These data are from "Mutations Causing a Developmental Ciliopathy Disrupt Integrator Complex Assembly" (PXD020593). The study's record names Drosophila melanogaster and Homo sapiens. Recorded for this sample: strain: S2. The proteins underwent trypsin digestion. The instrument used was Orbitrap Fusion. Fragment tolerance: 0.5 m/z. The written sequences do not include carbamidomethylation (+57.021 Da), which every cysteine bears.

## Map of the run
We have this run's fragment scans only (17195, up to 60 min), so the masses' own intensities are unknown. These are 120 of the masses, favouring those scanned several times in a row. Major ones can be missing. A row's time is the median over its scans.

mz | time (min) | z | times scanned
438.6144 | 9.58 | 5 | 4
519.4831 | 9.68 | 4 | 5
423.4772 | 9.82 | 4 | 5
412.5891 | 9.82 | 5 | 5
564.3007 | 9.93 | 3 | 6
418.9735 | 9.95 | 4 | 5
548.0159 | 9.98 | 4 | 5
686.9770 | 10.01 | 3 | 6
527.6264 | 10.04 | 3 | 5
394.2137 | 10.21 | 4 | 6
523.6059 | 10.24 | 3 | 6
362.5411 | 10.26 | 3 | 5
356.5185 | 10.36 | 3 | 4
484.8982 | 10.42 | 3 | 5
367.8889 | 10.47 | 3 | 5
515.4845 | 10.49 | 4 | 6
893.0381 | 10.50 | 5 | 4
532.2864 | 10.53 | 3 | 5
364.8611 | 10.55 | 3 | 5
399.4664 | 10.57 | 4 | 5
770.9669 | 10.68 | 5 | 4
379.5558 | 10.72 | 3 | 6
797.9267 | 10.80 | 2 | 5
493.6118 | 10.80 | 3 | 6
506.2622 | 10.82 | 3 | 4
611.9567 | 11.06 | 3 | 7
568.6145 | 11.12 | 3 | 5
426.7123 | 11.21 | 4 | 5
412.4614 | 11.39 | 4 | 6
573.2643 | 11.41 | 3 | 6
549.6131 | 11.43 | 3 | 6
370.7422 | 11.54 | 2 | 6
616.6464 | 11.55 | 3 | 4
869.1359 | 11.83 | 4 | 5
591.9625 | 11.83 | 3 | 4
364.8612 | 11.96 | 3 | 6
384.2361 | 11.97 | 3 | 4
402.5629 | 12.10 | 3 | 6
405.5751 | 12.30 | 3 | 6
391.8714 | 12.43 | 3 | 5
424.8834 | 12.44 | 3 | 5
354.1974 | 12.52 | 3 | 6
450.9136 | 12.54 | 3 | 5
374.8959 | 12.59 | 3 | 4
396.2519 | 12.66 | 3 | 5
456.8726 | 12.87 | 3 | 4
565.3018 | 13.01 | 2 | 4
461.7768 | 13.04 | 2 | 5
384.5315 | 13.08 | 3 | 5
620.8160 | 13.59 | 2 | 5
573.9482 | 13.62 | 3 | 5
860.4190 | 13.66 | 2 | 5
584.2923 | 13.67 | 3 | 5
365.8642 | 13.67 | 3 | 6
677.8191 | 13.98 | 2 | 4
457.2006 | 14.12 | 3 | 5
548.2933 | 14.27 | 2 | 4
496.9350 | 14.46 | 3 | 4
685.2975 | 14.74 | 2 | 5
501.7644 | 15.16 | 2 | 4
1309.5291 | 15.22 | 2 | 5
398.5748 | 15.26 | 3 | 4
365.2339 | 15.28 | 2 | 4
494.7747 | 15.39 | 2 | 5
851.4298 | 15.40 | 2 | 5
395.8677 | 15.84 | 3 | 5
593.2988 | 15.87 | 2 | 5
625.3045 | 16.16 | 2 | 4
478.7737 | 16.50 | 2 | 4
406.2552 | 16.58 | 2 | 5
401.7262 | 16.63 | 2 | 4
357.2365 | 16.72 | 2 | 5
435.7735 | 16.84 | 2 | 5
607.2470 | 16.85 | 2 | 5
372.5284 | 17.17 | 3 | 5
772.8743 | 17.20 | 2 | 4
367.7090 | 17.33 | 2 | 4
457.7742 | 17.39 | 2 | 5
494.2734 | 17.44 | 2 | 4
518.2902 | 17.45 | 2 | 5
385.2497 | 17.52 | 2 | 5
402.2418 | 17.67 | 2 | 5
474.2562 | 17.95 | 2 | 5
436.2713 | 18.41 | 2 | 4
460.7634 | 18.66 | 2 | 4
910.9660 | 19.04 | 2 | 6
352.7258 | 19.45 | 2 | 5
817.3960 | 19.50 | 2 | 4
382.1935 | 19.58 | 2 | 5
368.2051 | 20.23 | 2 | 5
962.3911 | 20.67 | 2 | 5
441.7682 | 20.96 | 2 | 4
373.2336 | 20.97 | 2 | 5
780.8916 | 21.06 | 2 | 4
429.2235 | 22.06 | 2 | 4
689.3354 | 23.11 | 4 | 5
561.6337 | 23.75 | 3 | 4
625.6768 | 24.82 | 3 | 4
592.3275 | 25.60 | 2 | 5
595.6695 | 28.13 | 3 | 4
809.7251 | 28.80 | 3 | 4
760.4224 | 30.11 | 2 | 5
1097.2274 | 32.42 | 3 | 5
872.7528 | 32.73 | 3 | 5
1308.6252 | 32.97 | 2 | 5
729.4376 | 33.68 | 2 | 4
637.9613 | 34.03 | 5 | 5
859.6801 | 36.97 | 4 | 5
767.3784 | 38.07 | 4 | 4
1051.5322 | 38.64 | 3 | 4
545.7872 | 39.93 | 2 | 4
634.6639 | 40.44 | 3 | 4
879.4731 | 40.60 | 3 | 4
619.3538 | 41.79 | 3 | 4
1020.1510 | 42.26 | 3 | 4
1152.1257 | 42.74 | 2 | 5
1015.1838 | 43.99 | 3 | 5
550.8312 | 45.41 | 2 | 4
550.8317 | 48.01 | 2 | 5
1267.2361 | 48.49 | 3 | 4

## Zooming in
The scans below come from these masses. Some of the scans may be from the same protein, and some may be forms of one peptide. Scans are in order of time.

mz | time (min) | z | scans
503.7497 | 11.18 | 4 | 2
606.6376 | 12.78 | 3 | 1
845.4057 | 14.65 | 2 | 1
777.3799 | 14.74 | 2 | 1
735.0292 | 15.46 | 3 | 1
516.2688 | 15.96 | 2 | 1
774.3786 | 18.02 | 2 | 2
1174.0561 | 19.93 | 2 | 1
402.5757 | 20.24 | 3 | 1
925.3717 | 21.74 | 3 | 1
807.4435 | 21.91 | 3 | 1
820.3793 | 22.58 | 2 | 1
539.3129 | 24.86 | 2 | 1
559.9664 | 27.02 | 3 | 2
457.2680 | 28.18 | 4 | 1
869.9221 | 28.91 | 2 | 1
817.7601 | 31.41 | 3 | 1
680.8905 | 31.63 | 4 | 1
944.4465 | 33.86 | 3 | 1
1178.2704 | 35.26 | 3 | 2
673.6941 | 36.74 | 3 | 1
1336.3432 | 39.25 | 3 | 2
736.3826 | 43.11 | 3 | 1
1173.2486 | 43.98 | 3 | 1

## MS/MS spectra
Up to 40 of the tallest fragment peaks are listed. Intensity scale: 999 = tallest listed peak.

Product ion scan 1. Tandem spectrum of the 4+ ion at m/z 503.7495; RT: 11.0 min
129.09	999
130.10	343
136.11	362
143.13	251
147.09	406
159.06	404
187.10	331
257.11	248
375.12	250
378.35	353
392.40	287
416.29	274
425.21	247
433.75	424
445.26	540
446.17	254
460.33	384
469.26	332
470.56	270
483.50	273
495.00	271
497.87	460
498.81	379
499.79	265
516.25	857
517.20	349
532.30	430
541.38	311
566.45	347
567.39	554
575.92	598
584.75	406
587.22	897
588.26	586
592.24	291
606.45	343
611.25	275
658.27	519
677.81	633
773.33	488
Sequence: HGKNEAAASAGSSADAAAANIK (confident, 99%)
Annotation: 129.09 y1-H2O; 147.09 y1; 433.75 b9++; 445.26 y4; 469.26 b10++; 497.87 b11++; 516.25 y5; 517.20 y5 isotope; 541.38 b12++; 584.75 b13++; 587.22 y6; 611.25 b14-H2O++; 658.27 y7; 677.81 b15++; 773.33 y8

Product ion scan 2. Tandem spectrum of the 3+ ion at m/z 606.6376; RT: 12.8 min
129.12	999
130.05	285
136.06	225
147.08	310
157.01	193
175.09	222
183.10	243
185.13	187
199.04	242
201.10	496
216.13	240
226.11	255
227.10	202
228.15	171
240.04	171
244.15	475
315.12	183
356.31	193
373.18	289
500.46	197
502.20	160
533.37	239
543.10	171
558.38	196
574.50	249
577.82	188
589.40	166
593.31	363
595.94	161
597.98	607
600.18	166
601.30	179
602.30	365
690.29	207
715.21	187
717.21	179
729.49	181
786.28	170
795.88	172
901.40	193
Sequence: NEAAASAGSSADAAAANIKK (probable, 90%)
Annotation: 129.12 y1-H2O; 147.08 y1; 216.13 a2; 226.11 b2-H2O; 244.15 b2; 315.12 b3; 502.20 y4 or y17+++; 593.31 y13-H2O++; 602.30 y13++; 717.21 y16++; 786.28 y8; 901.40 y9

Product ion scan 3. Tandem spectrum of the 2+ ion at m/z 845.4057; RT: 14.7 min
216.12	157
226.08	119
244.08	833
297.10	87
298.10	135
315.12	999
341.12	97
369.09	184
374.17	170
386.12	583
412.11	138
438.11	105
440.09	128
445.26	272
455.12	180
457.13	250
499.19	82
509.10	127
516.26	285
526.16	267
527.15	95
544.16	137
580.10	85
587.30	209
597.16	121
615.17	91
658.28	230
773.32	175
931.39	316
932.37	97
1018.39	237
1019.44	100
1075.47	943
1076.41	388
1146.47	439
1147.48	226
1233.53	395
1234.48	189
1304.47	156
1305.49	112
Relative to scan 2, the neutral mass is about 128.09 Da lighter. Shared peaks include that scan's b2 and b3. Shifted by that mass: scan 2's y8 to 658.28 (y7 here), y9 to 773.32 (y8 here).
Sequence: NEAAASAGSSADAAAANIK (confident, 99%)
Annotation: 216.12 a2; 226.08 b2-H2O; 244.08 b2; 297.10 b3-H2O; 298.10 b3-NH3; 315.12 b3; 369.09 b4-NH3; 374.17 y3; 386.12 b4; 440.09 b5-NH3; 445.26 y4; 457.13 b5; 499.19 y5-NH3; 516.26 y5; 526.16 b6-H2O; 544.16 b6; 587.30 y6; 597.16 b7-H2O; 615.17 b7; 658.28 y7; 773.32 y8; 931.39 y10; 932.37 y10 isotope; 1018.39 y11; 1019.44 y11 isotope; 1075.47 y12; 1076.41 y12 isotope; 1146.47 y13; 1147.48 y13 isotope; 1233.53 y14; 1234.48 y14 isotope; 1304.47 y15; 1305.49 y15 isotope

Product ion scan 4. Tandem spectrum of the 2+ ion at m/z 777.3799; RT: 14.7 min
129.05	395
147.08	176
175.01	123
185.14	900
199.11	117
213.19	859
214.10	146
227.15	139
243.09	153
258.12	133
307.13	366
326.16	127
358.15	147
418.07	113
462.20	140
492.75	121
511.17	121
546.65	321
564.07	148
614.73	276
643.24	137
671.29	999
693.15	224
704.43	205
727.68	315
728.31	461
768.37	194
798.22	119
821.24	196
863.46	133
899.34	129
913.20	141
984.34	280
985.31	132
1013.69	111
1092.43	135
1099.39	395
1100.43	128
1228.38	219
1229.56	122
Sequence: VLIEDYKEQECK (confident, 99%)
Annotation: 129.05 y1-H2O; 147.08 y1; 185.14 a2; 213.19 b2; 307.13 y2; 326.16 b3; 418.07 y3-H2O; 492.75 y7++; 564.07 y4; 614.73 y9++; 671.29 y10++; 693.15 y5; 704.43 b11++; 728.31 y11++; 768.37 precursor-H2O++; 821.24 y6; 984.34 y7; 985.31 y7 isotope; 1099.39 y8; 1228.38 y9

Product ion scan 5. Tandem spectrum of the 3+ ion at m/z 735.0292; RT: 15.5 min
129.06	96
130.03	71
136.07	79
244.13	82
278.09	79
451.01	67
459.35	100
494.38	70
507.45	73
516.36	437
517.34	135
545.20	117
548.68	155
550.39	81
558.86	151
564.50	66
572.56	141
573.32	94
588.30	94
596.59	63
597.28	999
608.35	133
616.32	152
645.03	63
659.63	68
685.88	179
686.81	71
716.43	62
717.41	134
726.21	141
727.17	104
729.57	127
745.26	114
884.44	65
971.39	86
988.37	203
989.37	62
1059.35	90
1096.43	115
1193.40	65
Sequence: IDHTLHAENLANEEAANNVK (probable, 90%)
Annotation: 129.06 y1-H2O; 459.35 b8++; 516.36 b9++; 545.20 y5; 572.56 b10++; 608.35 b11++; 616.32 y6; 717.41 b6; 745.26 y7; 971.39 y9-NH3; 988.37 y9; 989.37 y9 isotope; 1059.35 y10

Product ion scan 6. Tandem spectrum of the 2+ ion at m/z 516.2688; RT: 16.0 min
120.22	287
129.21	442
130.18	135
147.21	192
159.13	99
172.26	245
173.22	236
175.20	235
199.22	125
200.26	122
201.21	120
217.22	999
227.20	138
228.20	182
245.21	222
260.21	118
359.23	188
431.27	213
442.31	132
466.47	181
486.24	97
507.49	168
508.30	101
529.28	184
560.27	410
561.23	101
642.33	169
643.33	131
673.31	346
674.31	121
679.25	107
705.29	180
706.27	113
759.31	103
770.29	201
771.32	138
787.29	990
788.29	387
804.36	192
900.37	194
Sequence: MLNLEQQR (probable, 90%); alternatively QVMINNNAK (unlikely, 5%)
Another sequence also explains some of the peaks.
Annotation under the best match: 175.20 y1; 217.22 a2; 227.20 b2-H2O; 245.21 b2; 359.23 b3; 431.27 y3; 507.49 precursor-H2O++; 560.27 y4; 561.23 y4 isotope; 673.31 y5; 674.31 y5 isotope; 787.29 y6; 788.29 y6 isotope; 900.37 y7

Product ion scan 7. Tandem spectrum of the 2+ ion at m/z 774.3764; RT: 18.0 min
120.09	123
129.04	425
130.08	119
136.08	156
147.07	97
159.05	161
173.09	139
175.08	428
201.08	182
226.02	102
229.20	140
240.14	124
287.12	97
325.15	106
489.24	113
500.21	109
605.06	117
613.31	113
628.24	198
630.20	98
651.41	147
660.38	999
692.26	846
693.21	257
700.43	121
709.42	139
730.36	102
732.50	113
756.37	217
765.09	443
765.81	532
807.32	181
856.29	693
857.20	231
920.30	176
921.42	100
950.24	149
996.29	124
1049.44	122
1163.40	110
Sequence: LDRNEIDSGLMER (confident, 99%)
Annotation: 175.08 y1; 201.08 a2; 229.20 b2; 287.12 y2-NH3; 628.24 b5; 651.41 y11-H2O++; 660.38 y11++; 692.26 y6; 693.21 y6 isotope; 765.09 precursor-H2O++; 807.32 y7; 856.29 b7; 857.20 b7 isotope; 920.30 y8; 921.42 y8 isotope; 1049.44 y9; 1163.40 y10

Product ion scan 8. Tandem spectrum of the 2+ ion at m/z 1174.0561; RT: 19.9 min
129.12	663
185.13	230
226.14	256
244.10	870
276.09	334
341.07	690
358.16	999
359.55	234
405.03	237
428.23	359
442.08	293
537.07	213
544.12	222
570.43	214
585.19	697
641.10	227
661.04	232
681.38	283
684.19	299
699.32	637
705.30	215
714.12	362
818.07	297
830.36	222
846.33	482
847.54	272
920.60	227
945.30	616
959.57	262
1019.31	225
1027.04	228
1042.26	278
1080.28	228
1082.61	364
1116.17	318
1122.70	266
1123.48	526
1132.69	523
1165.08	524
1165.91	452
Sequence: KIEATGVFVNDDDNDENINPK (probable, 90%)
Annotation: 129.12 y1-H2O; 226.14 y2-H2O; 244.10 y2; 358.16 y3; 442.08 b4; 585.19 y5; 681.38 b7-H2O; 699.32 b7; 714.12 y6; 846.33 b8; 945.30 b9; 1165.08 precursor-H2O++

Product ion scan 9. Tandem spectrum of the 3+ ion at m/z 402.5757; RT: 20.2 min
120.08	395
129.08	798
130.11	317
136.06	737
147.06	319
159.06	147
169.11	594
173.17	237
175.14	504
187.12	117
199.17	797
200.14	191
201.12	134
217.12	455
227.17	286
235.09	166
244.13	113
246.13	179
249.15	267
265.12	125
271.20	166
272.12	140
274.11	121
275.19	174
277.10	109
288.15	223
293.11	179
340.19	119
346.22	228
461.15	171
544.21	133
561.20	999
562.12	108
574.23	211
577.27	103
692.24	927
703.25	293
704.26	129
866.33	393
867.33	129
Sequence: LLIYELDAKK (confident, 99%)
Annotation: 129.08 y1-H2O; 136.06 Y immonium; 147.06 y1; 199.17 a2; 227.17 b2; 275.19 y2; 288.15 y5++; 340.19 b3; 346.22 y3; 461.15 y4; 574.23 y5; 703.25 y6; 704.26 y6 isotope; 866.33 y7; 867.33 y7 isotope

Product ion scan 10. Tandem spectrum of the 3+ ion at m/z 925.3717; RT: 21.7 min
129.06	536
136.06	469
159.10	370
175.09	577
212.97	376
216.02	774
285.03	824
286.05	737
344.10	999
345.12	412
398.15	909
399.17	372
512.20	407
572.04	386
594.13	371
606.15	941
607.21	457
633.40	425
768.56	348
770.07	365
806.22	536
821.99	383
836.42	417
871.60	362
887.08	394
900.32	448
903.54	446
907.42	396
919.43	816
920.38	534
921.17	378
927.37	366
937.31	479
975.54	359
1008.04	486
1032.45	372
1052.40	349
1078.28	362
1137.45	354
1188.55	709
Sequence: SQQLDSYDPDMAGTNDDDSISNDDR (probable, 90%)
Annotation: 136.06 Y immonium; 175.09 y1; 216.02 b2; 344.10 b3; 606.15 y5; 607.21 y5 isotope; 806.22 y7; 927.37 b17++; 937.31 b8

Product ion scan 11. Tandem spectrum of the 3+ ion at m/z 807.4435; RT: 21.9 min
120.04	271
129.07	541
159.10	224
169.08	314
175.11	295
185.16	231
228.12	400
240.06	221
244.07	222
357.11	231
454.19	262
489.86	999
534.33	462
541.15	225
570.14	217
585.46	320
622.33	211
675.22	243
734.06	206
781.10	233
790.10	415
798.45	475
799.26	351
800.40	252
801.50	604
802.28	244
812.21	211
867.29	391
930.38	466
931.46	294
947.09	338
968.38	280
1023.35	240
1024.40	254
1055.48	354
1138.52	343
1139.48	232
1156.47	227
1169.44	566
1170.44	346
Sequence: RVPTEGLATAAAIPAAPAAATPTSSK (probable, 90%)
Annotation: 129.07 a1 or y1-H2O; 228.12 a2; 454.19 b4; 534.33 b11++; 570.14 b12++; 585.46 y13++; 622.33 b6-H2O; 675.22 b14++; 801.50 precursor-H2O+++; 930.38 y10; 931.46 y10 isotope; 968.38 a10; 1138.52 b12; 1139.48 b12 isotope; 1169.44 y13; 1170.44 y13 isotope

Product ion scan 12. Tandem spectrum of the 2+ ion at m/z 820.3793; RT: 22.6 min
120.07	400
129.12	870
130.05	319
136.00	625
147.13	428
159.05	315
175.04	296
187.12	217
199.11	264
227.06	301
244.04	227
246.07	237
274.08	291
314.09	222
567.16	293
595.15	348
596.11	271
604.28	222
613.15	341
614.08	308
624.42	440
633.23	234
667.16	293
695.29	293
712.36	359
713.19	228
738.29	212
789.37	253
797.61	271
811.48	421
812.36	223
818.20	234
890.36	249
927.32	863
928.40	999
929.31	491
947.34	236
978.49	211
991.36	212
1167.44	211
Sequence: no peptide assigned

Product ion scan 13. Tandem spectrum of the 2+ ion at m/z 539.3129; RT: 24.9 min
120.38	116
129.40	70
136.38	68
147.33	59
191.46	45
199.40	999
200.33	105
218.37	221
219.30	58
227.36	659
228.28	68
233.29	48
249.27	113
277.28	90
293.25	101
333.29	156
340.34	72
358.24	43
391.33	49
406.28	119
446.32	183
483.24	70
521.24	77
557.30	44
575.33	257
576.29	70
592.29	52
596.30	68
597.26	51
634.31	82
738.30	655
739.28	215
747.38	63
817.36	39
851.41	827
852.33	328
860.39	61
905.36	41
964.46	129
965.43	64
Against scan 9, this peptide measures about 128.09 Da lighter. The peaks in common include that scan's b2, b3 and y1. Shifted by that mass: scan 9's y3 to 218.37 (y2 here), y4 to 333.29 (y3 here), y5 to 446.32 (y4 here), y6 to 575.33 (y5 here), y7 to 738.30 (y6 here).
Sequence: LLIYELDAK (confident, 99%)
Annotation: 147.33 y1; 199.40 a2; 218.37 y2; 227.36 b2; 333.29 y3; 340.34 b3; 446.32 y4; 557.30 y5-H2O; 575.33 y5; 576.29 y5 isotope; 738.30 y6; 739.28 y6 isotope; 851.41 y7; 852.33 y7 isotope; 860.39 b7; 964.46 y8; 965.43 y8 isotope

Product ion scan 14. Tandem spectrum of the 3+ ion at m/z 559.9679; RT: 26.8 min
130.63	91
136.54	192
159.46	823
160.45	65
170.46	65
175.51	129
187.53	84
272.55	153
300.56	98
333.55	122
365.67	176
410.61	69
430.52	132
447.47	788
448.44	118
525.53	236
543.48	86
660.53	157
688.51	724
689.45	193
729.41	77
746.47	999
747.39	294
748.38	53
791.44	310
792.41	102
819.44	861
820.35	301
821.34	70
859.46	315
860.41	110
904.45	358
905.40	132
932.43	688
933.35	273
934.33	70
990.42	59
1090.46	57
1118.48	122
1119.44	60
Sequence: RPLSAYMLWLNSAR (confident, 99%)
Annotation: 159.46 W immonium; 175.51 y1 or b3-H2O++; 333.55 y3; 410.61 b7++; 430.52 y7++; 447.47 y4; 448.44 y4 isotope; 525.53 b5; 543.48 y5-NH3; 660.53 a6; 688.51 b6; 689.45 b6 isotope; 729.41 y6-NH3; 746.47 y6; 747.39 y6 isotope; 819.44 b7; 820.35 b7 isotope; 859.46 y7; 860.41 y7 isotope; 932.43 b8; 933.35 b8 isotope; 990.42 y8; 1118.48 b9; 1119.44 b9 isotope

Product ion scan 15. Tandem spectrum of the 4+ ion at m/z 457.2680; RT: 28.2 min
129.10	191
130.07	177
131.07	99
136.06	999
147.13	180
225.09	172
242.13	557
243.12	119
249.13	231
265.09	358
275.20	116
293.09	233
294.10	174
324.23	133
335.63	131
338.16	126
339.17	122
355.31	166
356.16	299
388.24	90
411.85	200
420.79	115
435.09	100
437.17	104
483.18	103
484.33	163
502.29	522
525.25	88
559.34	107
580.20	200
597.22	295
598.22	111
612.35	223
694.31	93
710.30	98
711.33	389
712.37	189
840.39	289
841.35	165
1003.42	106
Sequence: LQLQNLLYEVSHLKK (confident, 99%)
Annotation: 129.10 y1-H2O; 136.06 Y immonium; 147.13 y1; 225.09 b2-NH3; 242.13 b2; 275.20 y2; 338.16 b3-NH3; 355.31 b3; 356.16 y6++ or b6++; 388.24 y3; 420.79 y7++; 483.18 b4; 502.29 y8++; 525.25 y4; 580.20 b5-NH3; 597.22 b5; 598.22 b5 isotope; 612.35 y5; 694.31 y6-NH3; 710.30 b6; 711.33 y6; 712.37 y6 isotope; 840.39 y7 or b14++; 1003.42 y8

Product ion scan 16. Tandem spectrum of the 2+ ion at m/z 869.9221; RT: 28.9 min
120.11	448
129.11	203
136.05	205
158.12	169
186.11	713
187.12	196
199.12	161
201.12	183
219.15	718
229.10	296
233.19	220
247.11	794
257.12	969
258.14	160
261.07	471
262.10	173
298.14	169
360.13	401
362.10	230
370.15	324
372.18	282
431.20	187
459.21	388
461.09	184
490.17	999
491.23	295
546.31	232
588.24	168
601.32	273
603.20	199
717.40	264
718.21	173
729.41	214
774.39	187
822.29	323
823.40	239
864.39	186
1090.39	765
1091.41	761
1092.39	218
Sequence: VFVDSTPEFNLPMDK (confident, 99%)
Annotation: 120.11 F immonium; 129.11 y1-H2O; 219.15 a2; 229.10 b2-H2O; 247.11 b2; 461.09 b4; 490.17 y4; 491.23 y4 isotope; 603.20 y5; 717.40 y6; 864.39 y7; 1090.39 y9

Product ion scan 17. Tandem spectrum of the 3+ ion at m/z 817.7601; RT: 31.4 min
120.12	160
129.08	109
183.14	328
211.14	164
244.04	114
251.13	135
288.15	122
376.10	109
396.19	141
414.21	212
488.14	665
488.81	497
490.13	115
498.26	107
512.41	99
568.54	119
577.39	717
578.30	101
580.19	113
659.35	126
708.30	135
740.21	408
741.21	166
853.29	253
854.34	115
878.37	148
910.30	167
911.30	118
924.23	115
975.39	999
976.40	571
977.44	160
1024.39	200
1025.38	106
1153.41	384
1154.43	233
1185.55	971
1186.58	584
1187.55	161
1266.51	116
Sequence: HLYPNDLGNELPIPGIQYELR (confident, 99%)
Annotation: 251.13 b2; 288.15 y2; 396.19 b3-H2O; 414.21 b3; 488.14 y8++; 577.39 b10++; 580.19 y4; 708.30 y5; 740.21 b6; 741.21 b6 isotope; 853.29 b7; 854.34 b7 isotope; 878.37 y7; 910.30 b8; 911.30 b8 isotope; 975.39 y8; 976.40 y8 isotope; 1024.39 b9; 1025.38 b9 isotope; 1153.41 b10; 1154.43 b10 isotope; 1185.55 y10; 1186.58 y10 isotope; 1266.51 b11

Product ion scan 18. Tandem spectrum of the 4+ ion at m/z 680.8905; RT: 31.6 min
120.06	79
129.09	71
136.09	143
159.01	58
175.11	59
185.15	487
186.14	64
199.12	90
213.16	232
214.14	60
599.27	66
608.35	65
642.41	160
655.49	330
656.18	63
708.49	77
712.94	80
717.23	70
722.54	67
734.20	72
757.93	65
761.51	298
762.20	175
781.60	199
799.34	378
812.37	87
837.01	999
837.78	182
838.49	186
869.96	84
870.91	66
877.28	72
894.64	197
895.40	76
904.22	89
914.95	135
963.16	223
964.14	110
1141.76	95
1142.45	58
Sequence: LVIIDEIHLLHDERGPVLEALVAR (confident, 98%)
Annotation: 175.11 y1; 185.15 a2; 213.16 b2; 642.41 y17+++; 655.49 y12++; 712.94 y13++; 761.51 y20+++; 762.20 b13-H2O++; 781.60 y14++; 799.34 y21+++; 837.01 y22+++; 869.96 y23+++; 894.64 y16++; 963.16 y17++; 1141.76 y20++ or b10-H2O

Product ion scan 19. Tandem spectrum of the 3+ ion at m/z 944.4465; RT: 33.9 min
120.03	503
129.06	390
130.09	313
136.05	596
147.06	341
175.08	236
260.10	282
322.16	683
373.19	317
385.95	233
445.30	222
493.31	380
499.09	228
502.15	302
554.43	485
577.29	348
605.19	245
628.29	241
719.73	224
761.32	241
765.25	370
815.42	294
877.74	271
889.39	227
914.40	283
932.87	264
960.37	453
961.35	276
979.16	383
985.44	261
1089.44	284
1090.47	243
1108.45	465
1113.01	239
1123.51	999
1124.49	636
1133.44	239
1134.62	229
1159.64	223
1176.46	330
Sequence: VSEEQSFTAEVVGYESEAQMQELLK (confident, 99%)
Annotation: 120.03 F immonium; 129.06 y1-H2O; 136.05 Y immonium; 147.06 y1; 260.10 y2; 373.19 y3; 445.30 y7++; 502.15 y4; 761.32 y6; 889.39 y7; 960.37 y8; 1089.44 y9; 1090.47 y9 isotope; 1108.45 b10; 1176.46 y10

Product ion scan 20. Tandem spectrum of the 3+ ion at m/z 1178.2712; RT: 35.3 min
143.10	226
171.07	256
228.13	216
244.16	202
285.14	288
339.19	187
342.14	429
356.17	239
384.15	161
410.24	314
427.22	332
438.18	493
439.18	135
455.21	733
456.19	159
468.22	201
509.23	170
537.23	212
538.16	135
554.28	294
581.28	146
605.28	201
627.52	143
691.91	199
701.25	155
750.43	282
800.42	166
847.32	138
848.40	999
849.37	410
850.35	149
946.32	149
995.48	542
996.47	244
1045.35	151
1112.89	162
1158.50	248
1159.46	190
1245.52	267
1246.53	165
Sequence: AVGNIVTGSDEQTQVVLNYDALSYFPGLLSHPK (probable, 90%)
Annotation: 143.10 a2; 171.07 b2; 228.13 b3; 244.16 y2; 342.14 b4; 427.22 a5; 438.18 b5-NH3; 439.18 b5-NH3 isotope; 455.21 b5; 456.19 b5 isotope; 468.22 y4; 537.23 b6-NH3; 554.28 b6; 581.28 y5; 750.43 b15++; 847.32 b17-H2O++; 848.40 y8; 849.37 y8 isotope; 995.48 y9; 996.47 y9 isotope; 1158.50 y10; 1159.46 y10 isotope; 1245.52 y11 or y22++

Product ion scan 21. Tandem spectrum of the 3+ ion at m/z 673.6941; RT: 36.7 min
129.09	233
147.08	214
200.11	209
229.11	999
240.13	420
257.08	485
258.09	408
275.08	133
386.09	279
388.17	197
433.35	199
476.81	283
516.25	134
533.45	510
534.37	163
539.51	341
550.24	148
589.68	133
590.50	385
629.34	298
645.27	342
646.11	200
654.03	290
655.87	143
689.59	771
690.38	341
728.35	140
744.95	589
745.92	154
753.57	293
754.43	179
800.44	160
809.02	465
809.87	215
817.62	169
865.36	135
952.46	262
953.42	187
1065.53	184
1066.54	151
Sequence: unknown

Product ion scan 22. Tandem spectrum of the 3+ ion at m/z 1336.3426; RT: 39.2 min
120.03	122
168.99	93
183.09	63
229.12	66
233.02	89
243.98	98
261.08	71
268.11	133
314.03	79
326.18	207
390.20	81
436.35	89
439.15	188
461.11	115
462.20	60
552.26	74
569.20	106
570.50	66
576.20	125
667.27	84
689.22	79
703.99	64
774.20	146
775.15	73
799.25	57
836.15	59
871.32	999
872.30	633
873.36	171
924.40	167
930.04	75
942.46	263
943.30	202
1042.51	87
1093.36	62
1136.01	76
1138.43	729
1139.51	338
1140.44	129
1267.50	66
Sequence: FIEAIDQIESALRGEDSAPIDLLDGAEPVAPPTTGDGVK (probable, 90%)
Annotation: 120.03 F immonium; 233.02 a2; 243.98 b2-NH3; 261.08 b2; 390.20 b3; 436.35 y9++; 461.11 b4; 576.20 y6; 689.22 b6; 774.20 y8; 775.15 y8 isotope; 799.25 b7-H2O; 871.32 y9; 872.30 y9 isotope; 924.40 y10-H2O; 942.46 y10; 943.30 y10 isotope; 1136.01 b21++; 1138.43 y12; 1139.51 y12 isotope; 1267.50 y13

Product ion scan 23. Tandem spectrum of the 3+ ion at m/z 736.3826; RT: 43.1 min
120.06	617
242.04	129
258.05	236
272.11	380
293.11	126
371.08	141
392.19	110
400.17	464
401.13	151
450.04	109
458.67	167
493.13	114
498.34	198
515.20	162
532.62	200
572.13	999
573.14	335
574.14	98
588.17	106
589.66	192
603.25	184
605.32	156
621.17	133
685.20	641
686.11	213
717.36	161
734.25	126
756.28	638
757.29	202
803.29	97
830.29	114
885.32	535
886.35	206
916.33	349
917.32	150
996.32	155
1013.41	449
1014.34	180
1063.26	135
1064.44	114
Sequence: QTYEVLLSFIQEALGDQPR (confident, 99%)
Annotation: 120.06 F immonium; 258.05 y4++; 272.11 y2; 400.17 y3; 401.13 y3 isotope; 498.34 y9-H2O++; 515.20 y4; 572.13 y5; 573.14 y5 isotope; 603.25 b5-H2O; 621.17 b5; 685.20 y6; 686.11 y6 isotope; 717.36 b12-H2O++ or b6-NH3; 734.25 b6; 756.28 y7; 757.29 y7 isotope; 830.29 b7-NH3; 885.32 y8; 886.35 y8 isotope; 916.33 b8-H2O; 1013.41 y9; 1014.34 y9 isotope

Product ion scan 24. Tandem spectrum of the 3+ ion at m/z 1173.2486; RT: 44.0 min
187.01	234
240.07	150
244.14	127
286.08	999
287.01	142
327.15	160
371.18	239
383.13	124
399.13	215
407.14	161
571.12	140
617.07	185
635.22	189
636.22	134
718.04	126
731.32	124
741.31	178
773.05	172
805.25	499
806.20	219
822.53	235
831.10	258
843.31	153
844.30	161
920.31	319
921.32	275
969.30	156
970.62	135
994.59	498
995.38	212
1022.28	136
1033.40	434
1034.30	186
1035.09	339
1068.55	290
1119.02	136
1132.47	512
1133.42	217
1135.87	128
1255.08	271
Sequence: EGVIPPFCDLLSCQDTQVINVVLDGLNNM(+15.99)LK (probable, 90%)
Annotation: 187.01 b2; 286.08 b3; 371.18 a4; 399.13 b4; 407.14 y3; 635.22 y5; 731.32 y6-NH3; 805.25 y7; 806.20 y7 isotope; 843.31 y15++; 920.31 y8; 1033.40 y9; 1034.30 y9 isotope; 1132.47 y10; 1133.42 y10 isotope

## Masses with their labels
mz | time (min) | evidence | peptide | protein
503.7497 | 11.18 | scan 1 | HGKNEAAASAGSSADAAAANIK | BcDNA.LD23634 (Q9V3Y5)
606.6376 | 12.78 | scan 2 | NEAAASAGSSADAAAANIKK | BcDNA.LD23634 (Q9V3Y5)
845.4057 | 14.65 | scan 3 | NEAAASAGSSADAAAANIK | BcDNA.LD23634 (Q9V3Y5)
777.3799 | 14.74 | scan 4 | VLIEDYKEQECK | BcDNA.LD23634 (Q9V3Y5)
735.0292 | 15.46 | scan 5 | IDHTLHAENLANEEAANNVK | Brr2
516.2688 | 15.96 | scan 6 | MLNLEQQR | -
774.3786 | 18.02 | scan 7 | LDRNEIDSGLMER | BcDNA.LD23634 (Q9V3Y5)
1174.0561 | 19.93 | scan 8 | KIEATGVFVNDDDNDENINPK | BcDNA.LD23634 (Q9V3Y5)
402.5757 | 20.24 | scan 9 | LLIYELDAKK | BcDNA.LD23634 (Q9V3Y5)
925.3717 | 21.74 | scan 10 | SQQLDSYDPDMAGTNDDDSISNDDR | BcDNA.LD23634 (Q9V3Y5)
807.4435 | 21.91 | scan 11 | RVPTEGLATAAAIPAAPAAATPTSSK | Jasper
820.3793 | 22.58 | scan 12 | no label | -
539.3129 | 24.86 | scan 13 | LLIYELDAK | BcDNA.LD23634 (Q9V3Y5)
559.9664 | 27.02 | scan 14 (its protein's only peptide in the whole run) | RPLSAYMLWLNSAR | HmgD (rests on one peptide)
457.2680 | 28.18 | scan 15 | LQLQNLLYEVSHLKK | thoc5
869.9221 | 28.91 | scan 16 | VFVDSTPEFNLPMDK | IntS9
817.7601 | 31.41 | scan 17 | HLYPNDLGNELPIPGIQYELR | thoc5
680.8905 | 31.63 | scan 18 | LVIIDEIHLLHDERGPVLEALVAR | Brr2
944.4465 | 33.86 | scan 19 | VSEEQSFTAEVVGYESEAQMQELLK | thoc5
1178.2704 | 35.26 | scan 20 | AVGNIVTGSDEQTQVVLNYDALSYFPGLLSHPK | Kap-alpha3
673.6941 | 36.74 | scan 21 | no label | -
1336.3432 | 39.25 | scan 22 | FIEAIDQIESALRGEDSAPIDLLDGAEPVAPPTTGDGVK | Jasper
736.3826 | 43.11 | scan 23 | QTYEVLLSFIQEALGDQPR | Brr2
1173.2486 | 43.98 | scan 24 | EGVIPPFCDLLSCQDTQVINVVLDGLNNM(+15.99)LK | Kap-alpha3

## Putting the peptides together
- Scans 1, 2, 3, 4, 7, 8, 9, 10 and 13: 9 peptides of BcDNA.LD23634 (BcDNA.LD23634, Q9V3Y5). These scans cover residues 134-145, 615-639, 725-745, 855-877, 911-923 and 983-992 of its 998 residues.
- Scans 5, 18 and 23: 3 peptides of U5 small nuclear ribonucleoprotein 200 kDa helicase (Brr2, Q9VUV9). These scans cover residues 111-129, 239-258 and 611-634 of its 2142 residues.
- Scans 11 and 22: 2 peptides of JIL-1 anchoring and stabilizing protein, isoform A (Jasper, Q9VAA9). These scans cover residues 78-116 and 174-199 of its 475 residues.
- Scans 15, 17 and 19: 3 peptides of THO complex subunit 5 (thoc5, Q9W1F4). These scans cover residues 73-87, 224-248 and 339-359 of its 616 residues.
- Scans 20 and 24: 2 peptides of Importin subunit alpha (Kap-alpha3, Q9V455). These scans cover residues 302-334 and 405-435 of its 514 residues.